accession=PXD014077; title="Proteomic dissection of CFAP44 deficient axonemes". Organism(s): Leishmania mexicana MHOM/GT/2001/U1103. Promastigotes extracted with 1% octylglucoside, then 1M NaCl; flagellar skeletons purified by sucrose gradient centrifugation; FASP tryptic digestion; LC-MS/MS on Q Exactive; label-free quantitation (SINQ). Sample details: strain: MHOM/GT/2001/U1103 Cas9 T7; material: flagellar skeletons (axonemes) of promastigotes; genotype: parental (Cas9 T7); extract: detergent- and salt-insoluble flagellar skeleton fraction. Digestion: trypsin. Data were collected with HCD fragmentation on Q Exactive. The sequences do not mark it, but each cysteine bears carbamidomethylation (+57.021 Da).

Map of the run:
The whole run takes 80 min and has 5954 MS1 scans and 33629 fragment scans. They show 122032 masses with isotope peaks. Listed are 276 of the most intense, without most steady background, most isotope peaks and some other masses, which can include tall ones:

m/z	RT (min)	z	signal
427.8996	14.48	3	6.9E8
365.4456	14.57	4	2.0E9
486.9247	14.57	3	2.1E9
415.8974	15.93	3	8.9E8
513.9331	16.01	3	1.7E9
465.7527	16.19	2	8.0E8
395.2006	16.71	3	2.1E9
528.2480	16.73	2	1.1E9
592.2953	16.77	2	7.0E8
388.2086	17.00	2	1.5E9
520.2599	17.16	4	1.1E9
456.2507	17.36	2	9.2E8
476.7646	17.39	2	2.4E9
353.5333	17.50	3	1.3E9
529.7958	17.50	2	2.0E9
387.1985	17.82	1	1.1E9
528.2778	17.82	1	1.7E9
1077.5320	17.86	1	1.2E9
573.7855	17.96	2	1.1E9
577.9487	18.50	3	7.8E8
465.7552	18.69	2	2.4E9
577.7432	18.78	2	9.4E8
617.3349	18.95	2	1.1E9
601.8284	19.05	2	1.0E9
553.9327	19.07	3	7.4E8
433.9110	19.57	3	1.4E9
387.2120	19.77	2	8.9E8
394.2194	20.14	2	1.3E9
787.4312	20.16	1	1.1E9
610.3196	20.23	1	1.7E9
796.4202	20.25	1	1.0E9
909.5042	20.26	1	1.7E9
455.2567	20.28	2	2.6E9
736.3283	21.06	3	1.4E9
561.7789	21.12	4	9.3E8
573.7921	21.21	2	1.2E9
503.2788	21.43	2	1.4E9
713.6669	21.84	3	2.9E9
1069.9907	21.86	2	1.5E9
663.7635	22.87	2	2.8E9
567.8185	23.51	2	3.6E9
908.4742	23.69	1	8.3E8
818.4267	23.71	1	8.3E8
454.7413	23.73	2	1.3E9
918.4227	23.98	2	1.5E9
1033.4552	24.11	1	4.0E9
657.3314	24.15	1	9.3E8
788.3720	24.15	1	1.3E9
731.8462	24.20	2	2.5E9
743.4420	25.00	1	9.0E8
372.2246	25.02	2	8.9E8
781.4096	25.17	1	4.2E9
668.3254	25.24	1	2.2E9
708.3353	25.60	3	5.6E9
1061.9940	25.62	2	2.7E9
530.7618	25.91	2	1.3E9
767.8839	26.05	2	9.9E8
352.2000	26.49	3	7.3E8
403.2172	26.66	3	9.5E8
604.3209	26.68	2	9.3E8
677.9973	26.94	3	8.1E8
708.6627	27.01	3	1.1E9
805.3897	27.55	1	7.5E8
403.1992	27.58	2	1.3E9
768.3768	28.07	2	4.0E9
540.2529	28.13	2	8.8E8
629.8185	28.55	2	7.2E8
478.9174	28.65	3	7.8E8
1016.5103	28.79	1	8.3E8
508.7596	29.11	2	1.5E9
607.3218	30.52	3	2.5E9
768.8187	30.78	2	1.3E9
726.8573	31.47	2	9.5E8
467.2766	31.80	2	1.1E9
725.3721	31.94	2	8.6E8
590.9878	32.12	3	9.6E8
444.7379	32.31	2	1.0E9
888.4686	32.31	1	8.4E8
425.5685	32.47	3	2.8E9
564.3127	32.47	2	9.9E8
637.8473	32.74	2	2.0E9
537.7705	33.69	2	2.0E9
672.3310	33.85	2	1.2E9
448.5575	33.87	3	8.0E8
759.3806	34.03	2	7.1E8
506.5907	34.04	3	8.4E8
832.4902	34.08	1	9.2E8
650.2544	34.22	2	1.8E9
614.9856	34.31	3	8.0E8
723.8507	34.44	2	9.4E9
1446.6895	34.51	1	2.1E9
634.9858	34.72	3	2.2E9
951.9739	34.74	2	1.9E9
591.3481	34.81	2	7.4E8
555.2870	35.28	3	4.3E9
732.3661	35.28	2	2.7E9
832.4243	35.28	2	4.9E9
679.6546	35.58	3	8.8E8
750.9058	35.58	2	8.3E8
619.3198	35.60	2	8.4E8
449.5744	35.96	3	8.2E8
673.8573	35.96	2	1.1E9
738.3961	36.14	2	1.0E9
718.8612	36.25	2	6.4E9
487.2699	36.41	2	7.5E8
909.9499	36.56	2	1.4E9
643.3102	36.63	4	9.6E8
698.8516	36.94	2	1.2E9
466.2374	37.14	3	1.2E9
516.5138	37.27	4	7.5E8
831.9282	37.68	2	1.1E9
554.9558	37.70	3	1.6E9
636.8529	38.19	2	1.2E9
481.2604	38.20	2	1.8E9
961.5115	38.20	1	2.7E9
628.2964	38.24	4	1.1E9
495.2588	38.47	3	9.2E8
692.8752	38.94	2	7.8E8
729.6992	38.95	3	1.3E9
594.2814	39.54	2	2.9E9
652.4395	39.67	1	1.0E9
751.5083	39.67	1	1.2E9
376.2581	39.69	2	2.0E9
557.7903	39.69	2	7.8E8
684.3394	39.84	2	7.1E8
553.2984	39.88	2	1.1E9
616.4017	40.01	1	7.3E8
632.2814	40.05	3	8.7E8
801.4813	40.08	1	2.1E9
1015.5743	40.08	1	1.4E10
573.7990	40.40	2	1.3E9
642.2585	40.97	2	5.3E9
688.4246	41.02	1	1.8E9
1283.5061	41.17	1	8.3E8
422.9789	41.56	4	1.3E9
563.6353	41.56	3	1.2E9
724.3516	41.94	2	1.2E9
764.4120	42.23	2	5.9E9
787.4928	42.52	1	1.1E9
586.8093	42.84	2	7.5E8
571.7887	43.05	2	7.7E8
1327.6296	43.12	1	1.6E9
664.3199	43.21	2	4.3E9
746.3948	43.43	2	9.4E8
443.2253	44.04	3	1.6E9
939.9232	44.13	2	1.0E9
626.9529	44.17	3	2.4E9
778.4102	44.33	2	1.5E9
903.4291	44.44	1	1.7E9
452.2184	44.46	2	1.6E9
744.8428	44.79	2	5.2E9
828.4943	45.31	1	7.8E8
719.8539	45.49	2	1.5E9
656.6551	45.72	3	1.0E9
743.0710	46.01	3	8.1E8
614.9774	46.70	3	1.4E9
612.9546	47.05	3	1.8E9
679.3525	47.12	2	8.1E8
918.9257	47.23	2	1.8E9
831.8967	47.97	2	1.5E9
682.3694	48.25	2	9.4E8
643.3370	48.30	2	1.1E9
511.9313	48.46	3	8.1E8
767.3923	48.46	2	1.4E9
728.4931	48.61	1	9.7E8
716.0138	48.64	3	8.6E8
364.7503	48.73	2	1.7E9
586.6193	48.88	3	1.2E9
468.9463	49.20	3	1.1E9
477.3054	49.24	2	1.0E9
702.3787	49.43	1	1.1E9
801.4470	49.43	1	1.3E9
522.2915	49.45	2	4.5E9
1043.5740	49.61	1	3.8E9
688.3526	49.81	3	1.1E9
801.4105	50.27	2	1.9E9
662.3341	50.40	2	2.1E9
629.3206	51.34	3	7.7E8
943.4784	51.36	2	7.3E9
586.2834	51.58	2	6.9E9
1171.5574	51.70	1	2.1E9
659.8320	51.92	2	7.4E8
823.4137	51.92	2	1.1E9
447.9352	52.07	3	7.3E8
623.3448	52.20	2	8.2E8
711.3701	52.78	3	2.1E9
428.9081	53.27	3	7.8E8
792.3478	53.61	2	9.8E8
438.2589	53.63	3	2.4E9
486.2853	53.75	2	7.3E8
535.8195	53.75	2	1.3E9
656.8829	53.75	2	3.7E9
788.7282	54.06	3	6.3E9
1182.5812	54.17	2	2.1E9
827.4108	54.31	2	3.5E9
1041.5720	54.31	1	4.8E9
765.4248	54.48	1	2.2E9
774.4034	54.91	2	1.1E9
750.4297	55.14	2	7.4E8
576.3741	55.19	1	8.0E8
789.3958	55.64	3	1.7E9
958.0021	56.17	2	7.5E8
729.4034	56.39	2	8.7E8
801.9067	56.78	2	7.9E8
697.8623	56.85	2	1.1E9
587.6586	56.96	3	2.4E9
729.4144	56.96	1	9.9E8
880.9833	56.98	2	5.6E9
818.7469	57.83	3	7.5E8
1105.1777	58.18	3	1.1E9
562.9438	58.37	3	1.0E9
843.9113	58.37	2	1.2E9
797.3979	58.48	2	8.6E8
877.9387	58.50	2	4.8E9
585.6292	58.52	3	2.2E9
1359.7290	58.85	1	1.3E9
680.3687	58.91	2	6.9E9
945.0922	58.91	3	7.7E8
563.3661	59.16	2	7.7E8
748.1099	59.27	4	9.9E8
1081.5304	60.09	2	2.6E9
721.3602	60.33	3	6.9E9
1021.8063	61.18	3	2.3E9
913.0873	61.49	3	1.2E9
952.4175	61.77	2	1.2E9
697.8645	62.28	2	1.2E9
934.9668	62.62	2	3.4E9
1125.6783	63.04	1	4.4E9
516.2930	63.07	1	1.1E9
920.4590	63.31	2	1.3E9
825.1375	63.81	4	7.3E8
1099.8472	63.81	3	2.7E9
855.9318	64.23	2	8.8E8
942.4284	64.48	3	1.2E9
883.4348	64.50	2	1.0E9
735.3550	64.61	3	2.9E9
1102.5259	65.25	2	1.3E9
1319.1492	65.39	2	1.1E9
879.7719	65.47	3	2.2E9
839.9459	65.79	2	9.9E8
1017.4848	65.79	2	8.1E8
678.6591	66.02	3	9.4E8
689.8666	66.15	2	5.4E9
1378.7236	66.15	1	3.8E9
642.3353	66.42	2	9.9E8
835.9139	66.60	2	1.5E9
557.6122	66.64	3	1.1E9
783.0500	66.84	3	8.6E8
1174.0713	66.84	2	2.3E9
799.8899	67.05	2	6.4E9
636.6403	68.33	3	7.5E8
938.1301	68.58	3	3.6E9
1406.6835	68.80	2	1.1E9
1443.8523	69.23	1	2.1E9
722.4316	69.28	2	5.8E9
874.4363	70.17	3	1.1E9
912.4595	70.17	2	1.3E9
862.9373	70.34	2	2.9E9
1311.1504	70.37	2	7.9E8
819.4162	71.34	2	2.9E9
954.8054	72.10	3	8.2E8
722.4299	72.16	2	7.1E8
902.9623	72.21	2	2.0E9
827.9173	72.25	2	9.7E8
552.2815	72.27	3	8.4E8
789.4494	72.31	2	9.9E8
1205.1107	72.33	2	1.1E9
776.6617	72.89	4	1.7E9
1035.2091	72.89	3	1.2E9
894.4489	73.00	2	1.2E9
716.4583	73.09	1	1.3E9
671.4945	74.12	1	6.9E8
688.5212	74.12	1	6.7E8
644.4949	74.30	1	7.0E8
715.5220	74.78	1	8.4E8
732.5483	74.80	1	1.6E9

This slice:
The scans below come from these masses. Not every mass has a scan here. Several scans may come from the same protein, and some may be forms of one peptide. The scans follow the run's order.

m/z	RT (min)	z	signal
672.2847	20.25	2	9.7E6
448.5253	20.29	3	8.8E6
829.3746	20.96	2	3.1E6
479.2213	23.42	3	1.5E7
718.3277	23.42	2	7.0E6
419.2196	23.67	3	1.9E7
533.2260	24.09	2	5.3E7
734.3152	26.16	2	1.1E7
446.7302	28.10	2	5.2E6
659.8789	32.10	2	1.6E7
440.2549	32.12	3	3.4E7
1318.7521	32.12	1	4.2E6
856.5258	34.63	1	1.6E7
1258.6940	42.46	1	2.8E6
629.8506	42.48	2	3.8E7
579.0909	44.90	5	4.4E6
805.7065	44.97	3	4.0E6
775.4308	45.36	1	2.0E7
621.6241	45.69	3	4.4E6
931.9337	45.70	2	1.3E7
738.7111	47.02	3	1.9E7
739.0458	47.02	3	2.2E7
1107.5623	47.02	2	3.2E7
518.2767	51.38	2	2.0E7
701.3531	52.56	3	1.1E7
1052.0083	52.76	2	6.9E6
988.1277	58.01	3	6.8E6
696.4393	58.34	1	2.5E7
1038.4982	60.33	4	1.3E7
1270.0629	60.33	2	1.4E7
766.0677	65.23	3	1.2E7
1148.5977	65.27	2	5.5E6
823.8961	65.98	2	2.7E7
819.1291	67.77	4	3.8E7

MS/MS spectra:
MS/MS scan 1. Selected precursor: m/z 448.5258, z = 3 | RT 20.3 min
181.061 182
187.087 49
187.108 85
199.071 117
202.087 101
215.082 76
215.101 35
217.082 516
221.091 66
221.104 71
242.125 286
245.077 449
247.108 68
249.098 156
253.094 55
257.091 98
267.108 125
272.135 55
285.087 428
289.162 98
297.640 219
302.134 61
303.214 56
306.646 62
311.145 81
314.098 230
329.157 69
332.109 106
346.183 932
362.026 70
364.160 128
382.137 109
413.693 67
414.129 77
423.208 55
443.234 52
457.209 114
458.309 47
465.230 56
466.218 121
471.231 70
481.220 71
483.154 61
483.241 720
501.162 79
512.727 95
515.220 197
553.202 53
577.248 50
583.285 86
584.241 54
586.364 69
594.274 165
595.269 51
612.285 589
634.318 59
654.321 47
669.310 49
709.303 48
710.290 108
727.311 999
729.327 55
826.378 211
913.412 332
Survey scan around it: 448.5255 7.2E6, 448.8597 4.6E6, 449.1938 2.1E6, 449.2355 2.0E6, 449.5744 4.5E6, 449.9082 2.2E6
Interpretation: WDESVDEHGNR
Match probability: 99%
Alternatives: -
From: Uncharacterized protein (LMXM_12_0867, E9AP06)
Peak identities: 289.162 = y2, 346.183 = y3, 483.241 = y4, 242.125 = y4++, 612.285 = y5, 306.646 = y5++, 727.311 = y6, 364.160 = y6++, 826.378 = y7, 413.693 = y7++, 913.412 = y8, 457.209 = y8++, 272.135 = y2-NH3, 329.157 = y3-NH3, 465.230 = y4-H2O, 466.218 = y4-NH3, 594.274 = y5-H2O, 297.640 = y5-H2O++, 709.303 = y6-H2O, 710.290 = y6-NH3, 512.727 = y9-H2O++, 187.108 = internal SV, 199.071 = internal ES-H2O, 215.101 = internal VD, 217.082 = internal ES, 245.077 = internal DE, 249.098 = internal EH-H2O, 267.108 = internal EH, 302.134 = internal SVD, 314.098 = internal DES-H2O, 332.109 = internal DES, 382.137 = internal DEH

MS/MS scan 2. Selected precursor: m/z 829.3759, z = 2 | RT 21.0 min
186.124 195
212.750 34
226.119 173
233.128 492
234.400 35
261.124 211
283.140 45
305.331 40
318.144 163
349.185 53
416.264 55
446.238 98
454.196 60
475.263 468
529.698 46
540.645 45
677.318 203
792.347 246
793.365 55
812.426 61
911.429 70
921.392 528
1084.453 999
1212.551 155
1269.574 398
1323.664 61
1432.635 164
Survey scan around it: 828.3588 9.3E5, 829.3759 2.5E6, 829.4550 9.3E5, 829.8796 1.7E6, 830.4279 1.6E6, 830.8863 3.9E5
Interpretation: GAPYGKYEDSDSAAAR
Match probability: 99%
Alternatives: -
From: Uncharacterized protein (LMXM_12_0867, E9AP06)
Peak identities: 475.263 = y5, 677.318 = y7, 792.347 = y8, 921.392 = y9, 1084.453 = y10, 1212.551 = y11, 1269.574 = y12, 1432.635 = y13, 226.119 = b3, 186.124 = internal GK, 233.128 = internal PY-CO, 261.124 = internal PY, 318.144 = internal PYG, 349.185 = internal YGK, 446.238 = internal PYGK

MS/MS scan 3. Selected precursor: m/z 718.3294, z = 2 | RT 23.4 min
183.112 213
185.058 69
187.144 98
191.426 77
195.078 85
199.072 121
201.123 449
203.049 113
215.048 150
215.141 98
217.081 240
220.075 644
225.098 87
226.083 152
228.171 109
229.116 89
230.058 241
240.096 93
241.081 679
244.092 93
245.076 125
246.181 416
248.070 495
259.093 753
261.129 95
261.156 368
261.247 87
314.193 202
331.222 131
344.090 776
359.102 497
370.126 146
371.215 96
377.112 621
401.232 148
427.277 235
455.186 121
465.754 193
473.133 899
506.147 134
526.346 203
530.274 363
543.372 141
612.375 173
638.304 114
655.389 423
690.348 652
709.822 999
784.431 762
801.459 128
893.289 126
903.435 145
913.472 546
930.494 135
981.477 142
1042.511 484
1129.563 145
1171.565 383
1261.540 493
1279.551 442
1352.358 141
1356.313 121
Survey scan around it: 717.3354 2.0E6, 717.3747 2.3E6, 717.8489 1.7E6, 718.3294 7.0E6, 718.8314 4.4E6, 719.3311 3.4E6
Interpretation: CSEEEEEVLRR
Match probability: 99%
Alternatives: -
From: Uncharacterized protein (LMXM_12_0867, E9AP06)
Peak identities: 331.222 = y2, 543.372 = y4, 801.459 = y6, 401.232 = y6++, 930.494 = y7, 465.754 = y7++, 530.274 = y8++, 638.304 = y10++, 248.070 = b2, 377.112 = b3, 506.147 = b4, 893.289 = b7, 1261.540 = b10, 314.193 = y2-NH3, 427.277 = y3-NH3, 526.346 = y4-NH3, 655.389 = y5-NH3, 784.431 = y6-NH3, 913.472 = y7-NH3, 1042.511 = y8-NH3, 1171.565 = y9-NH3, 230.058 = b2-H2O, 359.102 = b3-H2O, 220.075 = a2, 709.822 = precursor-NH3++, 199.072 = internal SE-H2O, 201.123 = internal EV-CO, 217.081 = internal SE, 229.116 = internal EV, 241.081 = internal EE-H2O, 259.093 = internal EE

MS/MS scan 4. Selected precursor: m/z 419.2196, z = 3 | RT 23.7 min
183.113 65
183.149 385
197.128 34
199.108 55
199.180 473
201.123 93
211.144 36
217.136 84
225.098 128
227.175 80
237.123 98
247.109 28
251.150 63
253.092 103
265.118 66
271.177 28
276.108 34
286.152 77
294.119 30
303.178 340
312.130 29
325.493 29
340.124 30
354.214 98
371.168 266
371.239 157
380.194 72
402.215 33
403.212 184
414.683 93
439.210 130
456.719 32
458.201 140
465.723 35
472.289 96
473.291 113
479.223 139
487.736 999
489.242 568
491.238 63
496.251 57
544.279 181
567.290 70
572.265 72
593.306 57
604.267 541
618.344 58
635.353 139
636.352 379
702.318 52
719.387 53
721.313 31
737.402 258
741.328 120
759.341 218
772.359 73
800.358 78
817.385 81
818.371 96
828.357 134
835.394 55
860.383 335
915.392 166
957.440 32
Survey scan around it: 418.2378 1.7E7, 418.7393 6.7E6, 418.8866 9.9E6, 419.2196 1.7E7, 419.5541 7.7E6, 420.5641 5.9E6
Interpretation: APLPTGCRPMR
Match probability: 90%
Alternatives: -
From: Uncharacterized protein (LMXM_12_0867, E9AP06)
Peak identities: 403.212 = y3, 439.210 = y7++, 487.736 = y8++, 325.493 = y8+++, 544.279 = y9++, 702.318 = y5-NH3, 759.341 = y6-NH3, 860.383 = y7-NH3, 957.440 = y8-NH3, 479.223 = y8-NH3++, 572.265 = internal PTGCR
Probable co-eluting peptide: LLLSSHDGEQR/3 at m/z 418.89, with 227.175 = b2, 303.178 = y2, 489.242 = y4, 604.267 = y5, 741.328 = y6, 828.357 = y7, 915.392 = y8

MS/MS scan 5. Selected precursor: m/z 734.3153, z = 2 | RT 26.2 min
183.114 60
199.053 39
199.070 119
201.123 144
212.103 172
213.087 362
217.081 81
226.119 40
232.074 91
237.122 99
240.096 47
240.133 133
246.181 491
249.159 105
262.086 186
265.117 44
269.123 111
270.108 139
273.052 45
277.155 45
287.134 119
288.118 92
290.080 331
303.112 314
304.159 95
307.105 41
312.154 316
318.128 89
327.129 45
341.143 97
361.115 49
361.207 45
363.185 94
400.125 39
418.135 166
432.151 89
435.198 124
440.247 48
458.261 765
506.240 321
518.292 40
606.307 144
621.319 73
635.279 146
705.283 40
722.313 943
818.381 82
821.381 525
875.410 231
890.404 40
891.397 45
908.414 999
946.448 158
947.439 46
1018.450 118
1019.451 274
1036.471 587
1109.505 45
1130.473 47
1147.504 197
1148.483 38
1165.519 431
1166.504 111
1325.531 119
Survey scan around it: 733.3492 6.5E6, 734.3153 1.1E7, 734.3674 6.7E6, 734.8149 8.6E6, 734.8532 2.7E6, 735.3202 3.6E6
Interpretation: AACEQSVSEAMER
Match probability: 99%
Alternatives: -
From: Uncharacterized protein (LMXM_12_0867, E9AP06)
Peak identities: 304.159 = y2, 435.198 = y3, 506.240 = y4, 635.279 = y5, 722.313 = y6, 821.381 = y7, 908.414 = y8, 1036.471 = y9, 1165.519 = y10, 1325.531 = y11, 303.112 = b3, 432.151 = b4, 287.134 = y2-NH3, 705.283 = y6-NH3, 890.404 = y8-H2O, 891.397 = y8-NH3, 1018.450 = y9-H2O, 1019.451 = y9-NH3, 1147.504 = y10-H2O, 1148.483 = y10-NH3, 199.070 = internal SE-H2O, 217.081 = internal SE, 232.074 = internal AC, 262.086 = internal CE-CO, 270.108 = internal SEA-H2O, 288.118 = internal SEA, 290.080 = internal CE, 361.115 = internal ACE, 400.125 = internal CEQ-H2O, 418.135 = internal CEQ

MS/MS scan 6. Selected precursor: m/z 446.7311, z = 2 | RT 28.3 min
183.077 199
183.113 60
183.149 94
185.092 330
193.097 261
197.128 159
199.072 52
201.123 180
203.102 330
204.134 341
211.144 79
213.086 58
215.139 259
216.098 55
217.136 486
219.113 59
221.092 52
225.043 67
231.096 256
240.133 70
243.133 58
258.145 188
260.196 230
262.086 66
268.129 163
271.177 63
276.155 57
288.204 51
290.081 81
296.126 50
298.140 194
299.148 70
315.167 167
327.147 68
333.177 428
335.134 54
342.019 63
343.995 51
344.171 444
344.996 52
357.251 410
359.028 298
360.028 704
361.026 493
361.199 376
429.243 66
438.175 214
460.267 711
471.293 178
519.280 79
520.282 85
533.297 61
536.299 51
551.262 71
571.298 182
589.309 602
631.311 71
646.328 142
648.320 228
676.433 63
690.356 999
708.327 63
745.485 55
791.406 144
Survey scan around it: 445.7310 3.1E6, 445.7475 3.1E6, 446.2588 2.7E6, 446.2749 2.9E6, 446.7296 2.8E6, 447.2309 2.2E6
Interpretation: TTTEVWR
Match probability: 99%
Alternatives: -
From: Uncharacterized protein (LMXM_32_0140, E9B3J2)
Peak identities: 361.199 = y2, 460.267 = y3, 589.309 = y4, 690.356 = y5, 791.406 = y6, 203.102 = b2, 344.171 = y2-NH3, 571.298 = y4-H2O, 185.092 = b2-H2O, 276.155 = a3

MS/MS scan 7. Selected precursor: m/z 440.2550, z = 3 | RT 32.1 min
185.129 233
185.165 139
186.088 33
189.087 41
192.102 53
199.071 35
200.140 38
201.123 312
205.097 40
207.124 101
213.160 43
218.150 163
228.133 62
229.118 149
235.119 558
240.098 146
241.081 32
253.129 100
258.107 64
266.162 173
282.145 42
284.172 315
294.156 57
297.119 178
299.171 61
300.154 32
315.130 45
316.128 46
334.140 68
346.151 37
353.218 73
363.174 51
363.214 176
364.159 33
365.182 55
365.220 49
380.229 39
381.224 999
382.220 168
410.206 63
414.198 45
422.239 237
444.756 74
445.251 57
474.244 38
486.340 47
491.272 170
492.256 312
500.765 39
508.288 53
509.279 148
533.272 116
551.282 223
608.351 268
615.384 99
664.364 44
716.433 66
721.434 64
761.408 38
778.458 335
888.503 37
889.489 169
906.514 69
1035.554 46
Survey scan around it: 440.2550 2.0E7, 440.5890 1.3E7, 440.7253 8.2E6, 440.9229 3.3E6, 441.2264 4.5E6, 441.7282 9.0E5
Interpretation: ALVEQGLVQPHK
Match probability: 99%
Alternatives: -
From: Uncharacterized protein (LMXM_32_0140, E9B3J2)
Peak identities: 284.172 = y2, 381.224 = y3, 509.279 = y4, 608.351 = y5, 721.434 = y6, 778.458 = y7, 906.514 = y8, 1035.554 = y9, 185.129 = b2, 266.162 = y2-H2O, 363.214 = y3-H2O, 491.272 = y4-H2O, 492.256 = y4-NH3, 889.489 = y8-NH3, 445.251 = y8-NH3++, 297.119 = internal EQG-H2O, 299.171 = internal QGL, 315.130 = internal EQG, 363.174 = internal QPH, 414.198 = internal VEQG
Probable co-eluting peptide: ESIEGFAK/2 at m/z 440.73, with 218.150 = y2, 365.220 = y3, 422.239 = y4, 551.282 = y5, 664.364 = y6

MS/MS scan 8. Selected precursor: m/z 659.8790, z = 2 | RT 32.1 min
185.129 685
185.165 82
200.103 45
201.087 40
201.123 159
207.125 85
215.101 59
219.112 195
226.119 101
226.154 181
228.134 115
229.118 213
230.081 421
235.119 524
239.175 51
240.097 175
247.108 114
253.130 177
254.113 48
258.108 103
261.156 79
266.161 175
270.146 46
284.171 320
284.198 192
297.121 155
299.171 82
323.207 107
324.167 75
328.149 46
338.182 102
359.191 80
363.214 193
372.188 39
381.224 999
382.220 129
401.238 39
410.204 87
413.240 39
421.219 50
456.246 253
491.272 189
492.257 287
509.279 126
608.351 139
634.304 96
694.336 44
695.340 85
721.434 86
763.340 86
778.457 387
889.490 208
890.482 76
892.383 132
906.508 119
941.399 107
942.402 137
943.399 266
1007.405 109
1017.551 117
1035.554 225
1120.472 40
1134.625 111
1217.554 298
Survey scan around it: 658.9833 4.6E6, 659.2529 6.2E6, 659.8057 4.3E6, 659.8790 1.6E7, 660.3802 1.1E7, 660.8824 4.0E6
Same neutral mass as scan 7, in a different charge state and at about the same time. The peaks in common include scan 7's y2, y3, y4, y5, y6, y7, y8 and y9.
Interpretation: ALVEQGLVQPHK
Match probability: 99%
Alternatives: -
From: Uncharacterized protein (LMXM_32_0140, E9B3J2)
Peak identities: 284.171 = y2, 381.224 = y3, 509.279 = y4, 608.351 = y5, 721.434 = y6, 778.457 = y7, 906.508 = y8, 1035.554 = y9, 1134.625 = y10, 185.129 = b2, 284.198 = b3, 413.240 = b4, 266.161 = y2-H2O, 363.214 = y3-H2O, 491.272 = y4-H2O, 492.257 = y4-NH3, 889.490 = y8-NH3, 1017.551 = y9-H2O, 299.171 = internal QGL

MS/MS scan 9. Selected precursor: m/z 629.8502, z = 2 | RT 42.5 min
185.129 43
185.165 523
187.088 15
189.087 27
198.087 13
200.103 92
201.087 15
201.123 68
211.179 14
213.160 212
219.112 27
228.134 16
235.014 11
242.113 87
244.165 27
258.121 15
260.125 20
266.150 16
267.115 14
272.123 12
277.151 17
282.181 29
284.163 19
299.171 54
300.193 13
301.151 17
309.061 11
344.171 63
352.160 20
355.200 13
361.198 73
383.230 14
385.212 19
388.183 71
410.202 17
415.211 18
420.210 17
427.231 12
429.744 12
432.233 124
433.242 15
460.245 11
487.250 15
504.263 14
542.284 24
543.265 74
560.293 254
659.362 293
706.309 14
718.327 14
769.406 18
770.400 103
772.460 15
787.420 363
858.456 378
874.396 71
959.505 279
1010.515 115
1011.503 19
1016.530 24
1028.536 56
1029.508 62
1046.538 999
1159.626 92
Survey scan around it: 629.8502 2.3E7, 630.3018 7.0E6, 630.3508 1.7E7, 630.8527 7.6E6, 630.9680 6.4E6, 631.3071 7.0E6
Interpretation: VLSTAQVQAWR
Match probability: 99%
Alternatives: -
From: Uncharacterized protein (LMXM_32_0140, E9B3J2)
Peak identities: 361.198 = y2, 432.233 = y3, 560.293 = y4, 659.362 = y5, 787.420 = y6, 858.456 = y7, 959.505 = y8, 1046.538 = y9, 1159.626 = y10, 213.160 = b2, 300.193 = b3, 344.171 = y2-NH3, 415.211 = y3-NH3, 542.284 = y4-H2O, 543.265 = y4-NH3, 770.400 = y6-NH3, 1028.536 = y9-H2O, 1029.508 = y9-NH3, 282.181 = b3-H2O, 383.230 = b4-H2O, 185.165 = a2, 189.087 = internal ST, 200.103 = internal AQ, 201.123 = internal LS, 228.134 = internal QV, 242.113 = internal STA-H2O, 258.121 = internal AW, 260.125 = internal STA, 299.171 = internal AQV, 301.151 = internal TAQ, 388.183 = internal STAQ, 427.231 = internal AQVQ

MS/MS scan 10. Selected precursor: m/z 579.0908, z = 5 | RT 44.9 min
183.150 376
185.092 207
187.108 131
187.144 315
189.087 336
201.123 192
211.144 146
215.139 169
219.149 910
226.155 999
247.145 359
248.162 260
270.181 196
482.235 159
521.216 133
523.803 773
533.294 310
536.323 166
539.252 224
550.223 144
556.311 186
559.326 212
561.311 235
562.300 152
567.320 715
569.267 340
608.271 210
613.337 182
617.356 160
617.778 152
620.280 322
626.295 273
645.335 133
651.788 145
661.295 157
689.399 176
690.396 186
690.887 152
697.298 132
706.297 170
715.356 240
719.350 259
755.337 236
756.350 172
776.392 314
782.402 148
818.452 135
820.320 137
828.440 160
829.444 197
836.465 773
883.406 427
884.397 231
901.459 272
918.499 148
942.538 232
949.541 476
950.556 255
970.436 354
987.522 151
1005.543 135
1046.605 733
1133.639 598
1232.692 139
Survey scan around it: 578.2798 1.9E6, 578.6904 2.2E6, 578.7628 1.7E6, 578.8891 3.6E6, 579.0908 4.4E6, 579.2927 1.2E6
Interpretation: no peptide assigned

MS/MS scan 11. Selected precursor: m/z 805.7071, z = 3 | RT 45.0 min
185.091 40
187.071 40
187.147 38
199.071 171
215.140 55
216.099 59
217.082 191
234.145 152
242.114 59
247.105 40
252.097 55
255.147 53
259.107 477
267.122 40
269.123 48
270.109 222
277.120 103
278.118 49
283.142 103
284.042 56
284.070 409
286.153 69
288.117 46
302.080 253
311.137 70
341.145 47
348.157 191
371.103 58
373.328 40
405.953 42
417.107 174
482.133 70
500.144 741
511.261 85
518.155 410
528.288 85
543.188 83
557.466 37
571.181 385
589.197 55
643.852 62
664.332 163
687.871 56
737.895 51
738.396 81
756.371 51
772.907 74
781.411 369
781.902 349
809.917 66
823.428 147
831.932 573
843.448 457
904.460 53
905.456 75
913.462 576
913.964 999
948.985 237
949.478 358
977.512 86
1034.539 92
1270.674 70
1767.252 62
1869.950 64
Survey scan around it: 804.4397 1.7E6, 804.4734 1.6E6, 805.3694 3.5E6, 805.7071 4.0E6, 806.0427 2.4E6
Interpretation: no peptide assigned

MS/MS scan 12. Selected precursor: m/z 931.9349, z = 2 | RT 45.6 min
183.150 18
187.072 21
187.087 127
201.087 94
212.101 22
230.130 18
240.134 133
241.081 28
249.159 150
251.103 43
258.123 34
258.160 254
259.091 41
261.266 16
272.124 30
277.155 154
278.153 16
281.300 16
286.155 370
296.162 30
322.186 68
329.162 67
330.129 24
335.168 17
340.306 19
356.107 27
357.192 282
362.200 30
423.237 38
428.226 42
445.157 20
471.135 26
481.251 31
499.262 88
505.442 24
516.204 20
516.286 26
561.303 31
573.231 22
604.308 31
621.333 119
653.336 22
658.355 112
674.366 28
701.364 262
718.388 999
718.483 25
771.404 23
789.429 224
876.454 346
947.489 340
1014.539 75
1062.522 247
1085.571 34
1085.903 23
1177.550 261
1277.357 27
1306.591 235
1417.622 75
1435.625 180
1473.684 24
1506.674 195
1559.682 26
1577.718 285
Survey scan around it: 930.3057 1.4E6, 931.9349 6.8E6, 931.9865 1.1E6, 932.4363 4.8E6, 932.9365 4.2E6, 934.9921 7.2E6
Interpretation: VWAAEEDDASAPPTTFR
Match probability: 99%
Alternatives: -
From: Uncharacterized protein (LMXM_12_0867, E9AP06)
Peak identities: 322.186 = y2, 423.237 = y3, 621.333 = y5, 718.388 = y6, 789.429 = y7, 876.454 = y8, 947.489 = y9, 1062.522 = y10, 1177.550 = y11, 1306.591 = y12, 1435.625 = y13, 1506.674 = y14, 1577.718 = y15, 286.155 = b2, 357.192 = b3, 428.226 = b4, 604.308 = y5-NH3, 701.364 = y6-NH3, 771.404 = y7-H2O, 1417.622 = y13-H2O, 1559.682 = y15-H2O, 258.160 = a2, 187.072 = internal DA, 201.087 = internal AE, 230.130 = internal WA-CO, 241.081 = internal EE-H2O, 258.123 = internal WA, 259.091 = internal EE, 272.124 = internal AAE, 296.162 = internal PPT, 329.162 = internal WAA, 330.129 = internal AEE, 445.157 = internal AEED

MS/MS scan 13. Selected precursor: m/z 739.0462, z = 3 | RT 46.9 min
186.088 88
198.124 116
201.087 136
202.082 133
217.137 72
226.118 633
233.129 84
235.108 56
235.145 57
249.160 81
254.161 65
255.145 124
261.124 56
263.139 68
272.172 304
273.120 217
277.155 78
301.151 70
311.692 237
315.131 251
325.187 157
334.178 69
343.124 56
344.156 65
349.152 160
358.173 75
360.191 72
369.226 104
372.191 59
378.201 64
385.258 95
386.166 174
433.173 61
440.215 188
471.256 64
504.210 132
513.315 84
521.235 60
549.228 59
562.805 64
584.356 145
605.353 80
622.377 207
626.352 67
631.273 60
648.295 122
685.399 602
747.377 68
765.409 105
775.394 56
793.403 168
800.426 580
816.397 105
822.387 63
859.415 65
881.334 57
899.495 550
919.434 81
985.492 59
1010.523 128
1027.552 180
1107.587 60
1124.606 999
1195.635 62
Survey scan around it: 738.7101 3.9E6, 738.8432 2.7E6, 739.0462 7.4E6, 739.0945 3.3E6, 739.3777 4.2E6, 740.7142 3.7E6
Interpretation: AENAYVVSNAAPQVDTAQIPR as its M+1 isotope
Match probability: 98%
Alternatives: -
From: Uncharacterized protein (LMXM_32_0140, E9B3J2)
Peak identities: 272.172 = y2, 385.258 = y3, 513.315 = y4, 584.356 = y5, 685.399 = y6, 800.426 = y7, 899.495 = y8, 1027.552 = y9, 1124.606 = y10, 562.805 = y10++, 1195.635 = y11, 201.087 = b2, 315.131 = b3, 386.166 = b4, 549.228 = b5, 648.295 = b6, 747.377 = b7, 254.161 = y2-H2O, 255.145 = y2-NH3, 1010.523 = y9-NH3, 1107.587 = y10-NH3, 775.394 = y15-NH3++, 631.273 = b6-NH3, 816.397 = b8-H2O, 358.173 = a4, 521.235 = a5, 186.088 = internal NA, 198.124 = internal PQ-CO, 202.082 = internal SN, 226.118 = internal PQ, 235.108 = internal AY, 235.145 = internal YV-CO, 263.139 = internal YV, 273.120 = internal SNA, 301.151 = internal VSN, 325.187 = internal PQV, 334.178 = internal AYV, 344.156 = internal SNAA, 349.152 = internal NAY, 372.191 = internal VSNA, 440.215 = internal PQVD

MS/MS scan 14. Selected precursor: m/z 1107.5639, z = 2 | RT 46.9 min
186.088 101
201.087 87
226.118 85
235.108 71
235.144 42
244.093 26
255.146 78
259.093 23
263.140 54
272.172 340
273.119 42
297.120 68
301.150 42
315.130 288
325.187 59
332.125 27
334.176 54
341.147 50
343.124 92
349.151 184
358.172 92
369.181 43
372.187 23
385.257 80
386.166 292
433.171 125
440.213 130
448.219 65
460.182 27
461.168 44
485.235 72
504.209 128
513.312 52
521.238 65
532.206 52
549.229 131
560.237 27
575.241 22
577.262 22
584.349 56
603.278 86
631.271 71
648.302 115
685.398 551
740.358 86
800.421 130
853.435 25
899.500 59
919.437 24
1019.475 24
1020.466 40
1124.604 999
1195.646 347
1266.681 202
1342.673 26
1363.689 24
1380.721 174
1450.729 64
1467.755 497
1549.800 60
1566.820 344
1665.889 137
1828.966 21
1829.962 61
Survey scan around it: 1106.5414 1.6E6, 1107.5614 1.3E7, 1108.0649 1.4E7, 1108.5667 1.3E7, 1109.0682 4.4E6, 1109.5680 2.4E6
Interpretation: AENAYVVSNAAPQVDTAQIPR
Match probability: 99%
Alternatives: -
From: Uncharacterized protein (LMXM_32_0140, E9B3J2)
Peak identities: 272.172 = y2, 385.257 = y3, 513.312 = y4, 584.349 = y5, 685.398 = y6, 800.421 = y7, 899.500 = y8, 1124.604 = y10, 1195.646 = y11, 1266.681 = y12, 1380.721 = y13, 1467.755 = y14, 1566.820 = y15, 1665.889 = y16, 1828.966 = y17, 201.087 = b2, 315.130 = b3, 386.166 = b4, 549.229 = b5, 648.302 = b6, 1019.475 = b10, 255.146 = y2-NH3, 1363.689 = y13-NH3, 1450.729 = y14-NH3, 1549.800 = y15-NH3, 297.120 = b3-H2O, 532.206 = b5-NH3, 631.271 = b6-NH3, 358.172 = a4, 521.238 = a5, 186.088 = internal NA, 226.118 = internal PQ, 235.108 = internal AY, 235.144 = internal YV-CO, 244.093 = internal EN, 263.140 = internal YV, 273.119 = internal SNA, 301.150 = internal VSN, 325.187 = internal PQV, 334.176 = internal AYV, 349.151 = internal NAY, 372.187 = internal VSNA, 440.213 = internal PQVD, 448.219 = internal NAYV

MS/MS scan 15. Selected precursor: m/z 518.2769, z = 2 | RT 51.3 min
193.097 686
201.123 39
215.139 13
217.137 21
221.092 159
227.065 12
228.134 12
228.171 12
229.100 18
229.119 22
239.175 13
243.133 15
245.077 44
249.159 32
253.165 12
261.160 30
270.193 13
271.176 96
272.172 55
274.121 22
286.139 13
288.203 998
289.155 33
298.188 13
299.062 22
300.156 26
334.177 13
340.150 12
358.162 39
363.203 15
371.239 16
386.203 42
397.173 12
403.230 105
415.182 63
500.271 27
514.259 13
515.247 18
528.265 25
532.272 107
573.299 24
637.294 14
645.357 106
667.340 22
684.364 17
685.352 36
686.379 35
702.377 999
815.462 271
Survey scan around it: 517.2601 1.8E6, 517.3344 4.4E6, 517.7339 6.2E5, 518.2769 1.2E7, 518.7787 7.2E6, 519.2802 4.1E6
Interpretation: GYIGLEDLR
Match probability: 99%
Alternatives: -
From: Centrin (LMXM_31_0660, E9B2I9)
Peak identities: 288.203 = y2, 403.230 = y3, 532.272 = y4, 645.357 = y5, 702.377 = y6, 815.462 = y7, 221.092 = b2, 334.177 = b3, 270.193 = y2-H2O, 271.176 = y2-NH3, 386.203 = y3-NH3, 514.259 = y4-H2O, 515.247 = y4-NH3, 684.364 = y6-H2O, 685.352 = y6-NH3, 193.097 = a2, 201.123 = internal DL-CO, 215.139 = internal LE-CO, 227.065 = internal ED-H2O, 229.119 = internal DL, 243.133 = internal LE, 245.077 = internal ED, 300.156 = internal GLE, 340.150 = internal LED-H2O, 358.162 = internal LED, 415.182 = internal GLED

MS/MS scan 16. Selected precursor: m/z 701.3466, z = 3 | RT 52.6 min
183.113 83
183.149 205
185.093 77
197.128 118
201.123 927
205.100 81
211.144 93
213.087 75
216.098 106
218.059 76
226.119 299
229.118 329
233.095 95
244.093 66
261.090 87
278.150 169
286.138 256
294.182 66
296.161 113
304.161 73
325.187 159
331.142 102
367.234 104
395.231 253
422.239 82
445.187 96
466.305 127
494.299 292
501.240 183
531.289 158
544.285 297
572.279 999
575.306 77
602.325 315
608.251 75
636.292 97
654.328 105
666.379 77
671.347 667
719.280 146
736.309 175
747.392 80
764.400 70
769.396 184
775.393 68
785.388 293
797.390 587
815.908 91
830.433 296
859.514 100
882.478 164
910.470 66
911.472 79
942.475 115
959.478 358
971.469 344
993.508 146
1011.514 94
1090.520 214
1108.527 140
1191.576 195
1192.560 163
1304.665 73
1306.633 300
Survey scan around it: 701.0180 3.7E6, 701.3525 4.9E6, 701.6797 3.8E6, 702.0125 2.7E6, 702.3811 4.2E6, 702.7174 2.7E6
Interpretation: DLGADPLNPTHWNPPSSAGR
Match probability: 90%
Alternatives: -
From: Uncharacterized protein (LMXM_32_0140, E9B3J2)
Peak identities: 671.347 = y7, 785.388 = y8, 971.469 = y9, 1108.527 = y10, 1306.633 = y12, 815.908 = y15++, 229.118 = b2, 286.138 = b3, 1090.520 = y10-H2O, 201.123 = a2, 216.098 = internal SAG, 244.093 = internal GAD, 325.187 = internal PLN, 422.239 = internal PLNP, 636.292 = internal PTHWN
Probable co-eluting peptide: RSEGAAPQLTMEEVANLER/3 at m/z 701.02, with 304.161 = y2, 501.240 = b5, 531.289 = y4, 572.279 = b6, 602.325 = y5, 797.390 = b8, 830.433 = y7, 910.470 = b9, 959.478 = y8, 1011.514 = b10

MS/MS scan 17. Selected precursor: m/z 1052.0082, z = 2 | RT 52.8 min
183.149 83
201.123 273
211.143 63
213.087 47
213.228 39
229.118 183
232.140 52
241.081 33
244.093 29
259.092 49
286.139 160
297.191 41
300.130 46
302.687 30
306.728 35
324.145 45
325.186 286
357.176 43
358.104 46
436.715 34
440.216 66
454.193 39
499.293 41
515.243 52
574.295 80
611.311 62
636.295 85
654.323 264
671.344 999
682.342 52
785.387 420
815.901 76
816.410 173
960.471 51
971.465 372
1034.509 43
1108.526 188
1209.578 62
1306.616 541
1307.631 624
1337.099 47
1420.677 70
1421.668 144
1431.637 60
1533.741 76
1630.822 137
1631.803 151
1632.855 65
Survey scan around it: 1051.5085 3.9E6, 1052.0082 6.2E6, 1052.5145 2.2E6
Interpretation: DLGADPLNPTHWNPPSSAGR as its M+1 isotope
Match probability: 99%
Alternatives: -
From: Uncharacterized protein (LMXM_32_0140, E9B3J2)
Peak identities: 232.140 = y2, 574.295 = y6, 671.344 = y7, 785.387 = y8, 971.465 = y9, 1108.526 = y10, 1209.578 = y11, 1306.616 = y12, 1420.677 = y13, 1533.741 = y14, 1630.822 = y15, 815.901 = y15++, 229.118 = b2, 286.139 = b3, 357.176 = b4, 682.342 = b7, 1431.637 = b13, 654.323 = y7-NH3, 454.193 = b5-H2O, 201.123 = a2, 183.149 = internal PL-CO, 211.143 = internal PL, 213.087 = internal DP, 244.093 = internal GAD, 324.145 = internal HW, 325.186 = internal PLN, 440.216 = internal DPLN, 1307.631 = y12 isotope

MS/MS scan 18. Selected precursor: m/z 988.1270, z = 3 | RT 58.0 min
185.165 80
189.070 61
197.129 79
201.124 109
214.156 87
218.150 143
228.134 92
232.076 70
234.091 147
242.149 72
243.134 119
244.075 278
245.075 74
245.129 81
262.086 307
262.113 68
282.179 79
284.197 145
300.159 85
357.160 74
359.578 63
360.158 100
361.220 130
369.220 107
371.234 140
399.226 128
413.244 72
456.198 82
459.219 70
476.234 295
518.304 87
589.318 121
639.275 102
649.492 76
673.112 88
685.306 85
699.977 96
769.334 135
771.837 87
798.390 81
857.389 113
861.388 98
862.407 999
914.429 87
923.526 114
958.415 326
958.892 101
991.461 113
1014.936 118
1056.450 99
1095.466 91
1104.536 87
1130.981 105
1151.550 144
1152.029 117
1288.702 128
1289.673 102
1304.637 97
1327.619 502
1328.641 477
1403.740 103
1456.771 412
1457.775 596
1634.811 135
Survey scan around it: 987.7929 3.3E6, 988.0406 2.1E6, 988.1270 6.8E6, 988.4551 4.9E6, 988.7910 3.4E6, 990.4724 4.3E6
Interpretation: CTIDAVHSSERGDASEAELCALIEEAK as its M+1 isotope
Match probability: 90%
Alternatives: -
From: Uncharacterized protein (LMXM_32_0140, E9B3J2)
Peak identities: 218.150 = y2, 476.234 = y4, 589.318 = y5, 1151.550 = y21++, 262.086 = b2, 958.415 = b18++, 1014.936 = b19++, 201.124 = y2-NH3, 244.075 = b2-H2O, 357.160 = b3-H2O, 234.091 = a2, 399.226 = internal IDAV

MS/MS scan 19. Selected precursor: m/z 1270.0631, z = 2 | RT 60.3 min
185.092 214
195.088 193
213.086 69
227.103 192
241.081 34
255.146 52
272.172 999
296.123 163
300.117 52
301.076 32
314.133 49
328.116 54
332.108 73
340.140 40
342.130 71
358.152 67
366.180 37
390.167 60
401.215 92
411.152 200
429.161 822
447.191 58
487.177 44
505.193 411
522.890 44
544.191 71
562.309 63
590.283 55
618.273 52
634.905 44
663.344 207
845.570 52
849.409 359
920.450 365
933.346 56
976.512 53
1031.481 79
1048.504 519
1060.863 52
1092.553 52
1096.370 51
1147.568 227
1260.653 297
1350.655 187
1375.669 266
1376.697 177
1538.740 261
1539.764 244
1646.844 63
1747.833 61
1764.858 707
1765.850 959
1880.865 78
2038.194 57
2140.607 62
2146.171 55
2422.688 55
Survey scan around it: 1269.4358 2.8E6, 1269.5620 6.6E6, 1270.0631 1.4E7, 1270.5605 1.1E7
Interpretation: ETDPSEDPEYDLVQAGEYVEPR as its M+1 isotope
Match probability: 99%
Alternatives: -
From: Uncharacterized protein (LMXM_12_0867, E9AP06)
Peak identities: 272.172 = y2, 401.215 = y3, 663.344 = y5, 849.409 = y7, 920.450 = y8, 1048.504 = y9, 1147.568 = y10, 1260.653 = y11, 1375.669 = y12, 1538.740 = y13, 1764.858 = y15, 255.146 = y2-NH3, 1031.481 = y9-NH3, 1747.833 = y15-NH3, 213.086 = b2-H2O, 328.116 = b3-H2O, 185.092 = internal PS, 227.103 = internal PE, 296.123 = internal TDP-H2O, 300.117 = internal DPS, 314.133 = internal TDP, 332.108 = internal SED, 342.130 = internal EDP, 390.167 = internal PEY, 429.161 = internal DPSE, 505.193 = internal DPEY, 618.273 = internal PEYDL, 1765.850 = y15 isotope

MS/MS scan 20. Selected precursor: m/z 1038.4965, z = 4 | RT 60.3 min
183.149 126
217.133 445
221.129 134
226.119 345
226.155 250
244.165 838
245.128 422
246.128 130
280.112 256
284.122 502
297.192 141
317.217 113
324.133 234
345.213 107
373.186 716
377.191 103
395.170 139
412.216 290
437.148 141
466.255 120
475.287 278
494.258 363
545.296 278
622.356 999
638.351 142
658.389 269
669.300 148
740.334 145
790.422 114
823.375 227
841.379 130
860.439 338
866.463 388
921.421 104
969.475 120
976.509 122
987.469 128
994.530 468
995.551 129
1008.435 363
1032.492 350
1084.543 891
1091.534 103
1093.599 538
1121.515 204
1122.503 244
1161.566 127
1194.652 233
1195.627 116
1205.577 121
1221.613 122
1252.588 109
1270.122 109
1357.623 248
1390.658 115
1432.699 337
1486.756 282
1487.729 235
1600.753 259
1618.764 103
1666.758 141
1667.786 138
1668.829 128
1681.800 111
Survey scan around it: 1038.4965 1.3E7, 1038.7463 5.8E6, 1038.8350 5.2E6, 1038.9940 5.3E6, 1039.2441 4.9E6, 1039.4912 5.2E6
Interpretation: KPGEPLPFQVTFNDGLCFEENEGGPPAHPAAHYEATPK as its M+2 isotope
Match probability: 80%
Alternatives: KPGEPLPFQVTFNDGLCFEEN(deam)EGGPPAHPAAHYEATPK as its M+1 isotope 5%
From: Uncharacterized protein (LMXM_12_0867, E9AP06)
Peak identities, taking the likeliest candidate: 244.165 = y2, 345.213 = y3, 545.296 = y5, 1084.543 = y10, 1221.613 = y11, 1486.756 = y14, 841.379 = y23+++, 226.155 = b2, 412.216 = b4, 622.356 = b6, 866.463 = b8, 994.530 = b9, 1093.599 = b10, 1194.652 = b11, 969.475 = y9-H2O, 1252.588 = y23-H2O++, 976.509 = b9-H2O, 284.122 = internal PGE, 373.186 = internal PFQ, 377.191 = internal AHPA, 437.148 = internal CFE, 494.258 = internal PGEPL, 669.300 = internal PAAHYE

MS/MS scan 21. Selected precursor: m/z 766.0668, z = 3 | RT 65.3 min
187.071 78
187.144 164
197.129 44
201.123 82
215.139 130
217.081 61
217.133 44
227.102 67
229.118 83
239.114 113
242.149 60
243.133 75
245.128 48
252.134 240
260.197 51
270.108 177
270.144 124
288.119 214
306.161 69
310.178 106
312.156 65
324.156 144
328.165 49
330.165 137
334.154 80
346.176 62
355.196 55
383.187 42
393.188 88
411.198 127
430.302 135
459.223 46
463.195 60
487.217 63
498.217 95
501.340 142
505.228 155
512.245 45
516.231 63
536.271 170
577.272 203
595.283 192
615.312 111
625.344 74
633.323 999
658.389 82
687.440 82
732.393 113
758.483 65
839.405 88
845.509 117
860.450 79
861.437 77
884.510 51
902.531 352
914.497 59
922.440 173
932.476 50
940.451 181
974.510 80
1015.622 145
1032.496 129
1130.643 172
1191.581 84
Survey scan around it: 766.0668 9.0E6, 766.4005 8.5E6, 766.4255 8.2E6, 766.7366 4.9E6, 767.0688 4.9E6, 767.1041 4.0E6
Interpretation: HTATPSPFTPATLLEVPPEYK
Match probability: 99%
Alternatives: -
From: Centrin (LMXM_31_0660, E9B2I9)
Peak identities: 310.178 = y2, 536.271 = y4, 633.323 = y5, 732.393 = y6, 861.437 = y7, 974.510 = y8, 239.114 = b2, 411.198 = b4, 595.283 = b6, 839.405 = b8, 940.451 = b9, 615.312 = y5-H2O, 393.188 = b4-H2O, 577.272 = b6-H2O, 922.440 = b9-H2O, 1191.581 = b12-H2O, 252.134 = internal ATP-H2O, 270.144 = internal ATP, 324.156 = internal PPE, 328.165 = internal PFT-H2O, 346.176 = internal PFT, 487.217 = internal PPEY
Probable co-eluting peptide: FWEVIADEHGVDPTGSYQGDSDLQLER/4 at m/z 766.61, with 334.154 = b2, 463.195 = b3, 658.389 = y5, 860.450 = y7, 1032.496 = y9

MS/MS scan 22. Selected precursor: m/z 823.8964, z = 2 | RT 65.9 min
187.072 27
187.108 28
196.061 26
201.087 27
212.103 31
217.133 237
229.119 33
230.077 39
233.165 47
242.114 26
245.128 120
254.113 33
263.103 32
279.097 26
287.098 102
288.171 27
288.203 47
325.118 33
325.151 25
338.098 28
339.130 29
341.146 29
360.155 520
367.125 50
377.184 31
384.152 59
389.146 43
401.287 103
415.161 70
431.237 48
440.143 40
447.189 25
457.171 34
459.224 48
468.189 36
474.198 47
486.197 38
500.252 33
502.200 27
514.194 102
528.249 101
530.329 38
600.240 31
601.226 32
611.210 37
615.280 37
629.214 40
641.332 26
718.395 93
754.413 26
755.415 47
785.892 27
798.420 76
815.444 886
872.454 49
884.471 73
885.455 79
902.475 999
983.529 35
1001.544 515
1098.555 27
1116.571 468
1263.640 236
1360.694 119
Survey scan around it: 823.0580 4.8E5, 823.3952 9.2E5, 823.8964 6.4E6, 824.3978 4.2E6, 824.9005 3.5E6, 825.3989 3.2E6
Interpretation: GDNPFDVSPGMELIR
Match probability: 99%
Alternatives: -
From: Uncharacterized protein (LMXM_32_0140, E9B3J2)
Peak identities: 288.203 = y2, 401.287 = y3, 530.329 = y4, 718.395 = y6, 815.444 = y7, 902.475 = y8, 1001.544 = y9, 1116.571 = y10, 1263.640 = y11, 1360.694 = y12, 287.098 = b3, 384.152 = b4, 798.420 = y7-NH3, 884.471 = y8-H2O, 885.455 = y8-NH3, 983.529 = y9-H2O, 1098.555 = y10-H2O, 367.125 = b4-NH3, 514.194 = b5-NH3, 629.214 = b6-NH3, 187.108 = internal VS, 212.103 = internal NP, 217.133 = internal PF-CO, 230.077 = internal DN, 242.114 = internal SPG, 245.128 = internal PF, 263.103 = internal FD, 360.155 = internal PFD, 415.161 = internal PGME, 459.224 = internal PFDV, 474.198 = internal DNPF, 528.249 = internal PGMEL, 641.332 = internal PGMELI

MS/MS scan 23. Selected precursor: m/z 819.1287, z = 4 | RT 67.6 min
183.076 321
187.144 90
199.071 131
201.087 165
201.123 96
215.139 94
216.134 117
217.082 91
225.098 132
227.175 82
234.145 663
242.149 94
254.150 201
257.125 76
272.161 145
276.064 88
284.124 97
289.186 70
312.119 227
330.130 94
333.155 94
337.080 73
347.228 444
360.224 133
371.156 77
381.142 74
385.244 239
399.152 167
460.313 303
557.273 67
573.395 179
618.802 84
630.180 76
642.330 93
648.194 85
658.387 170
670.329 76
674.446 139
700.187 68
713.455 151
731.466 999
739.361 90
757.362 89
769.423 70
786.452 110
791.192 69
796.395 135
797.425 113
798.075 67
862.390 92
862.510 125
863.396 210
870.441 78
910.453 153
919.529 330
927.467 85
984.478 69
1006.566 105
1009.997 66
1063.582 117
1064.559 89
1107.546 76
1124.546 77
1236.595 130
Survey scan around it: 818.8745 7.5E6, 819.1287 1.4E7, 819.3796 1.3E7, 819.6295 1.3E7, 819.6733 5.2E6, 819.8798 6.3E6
Interpretation: unidentified

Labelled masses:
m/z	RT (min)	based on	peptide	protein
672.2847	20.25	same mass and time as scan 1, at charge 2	WDESVDEHGNR	Uncharacterized protein (E9AP06)
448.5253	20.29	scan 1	WDESVDEHGNR	Uncharacterized protein (E9AP06)
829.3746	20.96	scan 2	GAPYGKYEDSDSAAAR	Uncharacterized protein (E9AP06)
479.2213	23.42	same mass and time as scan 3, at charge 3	CSEEEEEVLRR	Uncharacterized protein (E9AP06)
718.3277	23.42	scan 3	CSEEEEEVLRR	Uncharacterized protein (E9AP06)
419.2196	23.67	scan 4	APLPTGCRPMR	Uncharacterized protein (E9AP06)
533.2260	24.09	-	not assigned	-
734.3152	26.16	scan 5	AACEQSVSEAMER	Uncharacterized protein (E9AP06)
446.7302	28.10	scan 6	TTTEVWR	Uncharacterized protein (E9B3J2)
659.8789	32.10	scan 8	ALVEQGLVQPHK	Uncharacterized protein (E9B3J2)
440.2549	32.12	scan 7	ALVEQGLVQPHK	Uncharacterized protein (E9B3J2)
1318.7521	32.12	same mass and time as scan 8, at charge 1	ALVEQGLVQPHK	Uncharacterized protein (E9B3J2)
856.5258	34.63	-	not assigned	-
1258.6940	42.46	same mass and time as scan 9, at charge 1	VLSTAQVQAWR	Uncharacterized protein (E9B3J2)
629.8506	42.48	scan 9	VLSTAQVQAWR	Uncharacterized protein (E9B3J2)
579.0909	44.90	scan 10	not assigned	-
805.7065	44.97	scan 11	not assigned	-
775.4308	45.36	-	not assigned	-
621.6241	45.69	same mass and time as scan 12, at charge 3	VWAAEEDDASAPPTTFR	Uncharacterized protein (E9AP06)
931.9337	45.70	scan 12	VWAAEEDDASAPPTTFR	Uncharacterized protein (E9AP06)
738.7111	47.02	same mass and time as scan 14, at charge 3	AENAYVVSNAAPQVDTAQIPR	Uncharacterized protein (E9B3J2)
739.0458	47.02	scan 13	AENAYVVSNAAPQVDTAQIPR as its M+1 isotope	Uncharacterized protein (E9B3J2)
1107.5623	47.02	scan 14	AENAYVVSNAAPQVDTAQIPR	Uncharacterized protein (E9B3J2)
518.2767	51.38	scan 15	GYIGLEDLR	Centrin (E9B2I9)
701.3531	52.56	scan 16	DLGADPLNPTHWNPPSSAGR	Uncharacterized protein (E9B3J2)
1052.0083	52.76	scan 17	DLGADPLNPTHWNPPSSAGR as its M+1 isotope	Uncharacterized protein (E9B3J2)
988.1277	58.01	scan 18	CTIDAVHSSERGDASEAELCALIEEAK as its M+1 isotope	Uncharacterized protein (E9B3J2)
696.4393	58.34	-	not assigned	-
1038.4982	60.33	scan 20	KPGEPLPFQVTFNDGLCFEENEGGPPAHPAAHYEATPK as its M+2 isotope (uncertain)	Uncharacterized protein (E9AP06)
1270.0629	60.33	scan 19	ETDPSEDPEYDLVQAGEYVEPR as its M+1 isotope	Uncharacterized protein (E9AP06)
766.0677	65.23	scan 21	HTATPSPFTPATLLEVPPEYK	Centrin (E9B2I9)
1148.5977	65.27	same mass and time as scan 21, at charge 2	HTATPSPFTPATLLEVPPEYK	Centrin (E9B2I9)
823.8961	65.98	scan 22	GDNPFDVSPGMELIR	Uncharacterized protein (E9B3J2)
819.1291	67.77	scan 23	not assigned	-

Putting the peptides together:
- Scans 1, 2, 3, 4, 5, 12, 19 and 20: 8 peptides of Uncharacterized protein (LMXM_12_0867, E9AP06). These scans cover residues 18-34, 158-168, 220-230, 283-304, 320-373, 381-393 and 410-420 of its 439 residues.
- Scans 6, 7, 8, 9, 13, 14, 16, 17, 18 and 22: 7 peptides of Uncharacterized protein (LMXM_32_0140, E9B3J2). These scans cover residues 41-55, 69-89, 150-169, 210-216 and 307-356 of its 408 residues.
- Scans 15 and 21: 2 peptides of Centrin (LMXM_31_0660, E9B2I9). These scans cover residues 32-52 and 141-149 of its 209 residues.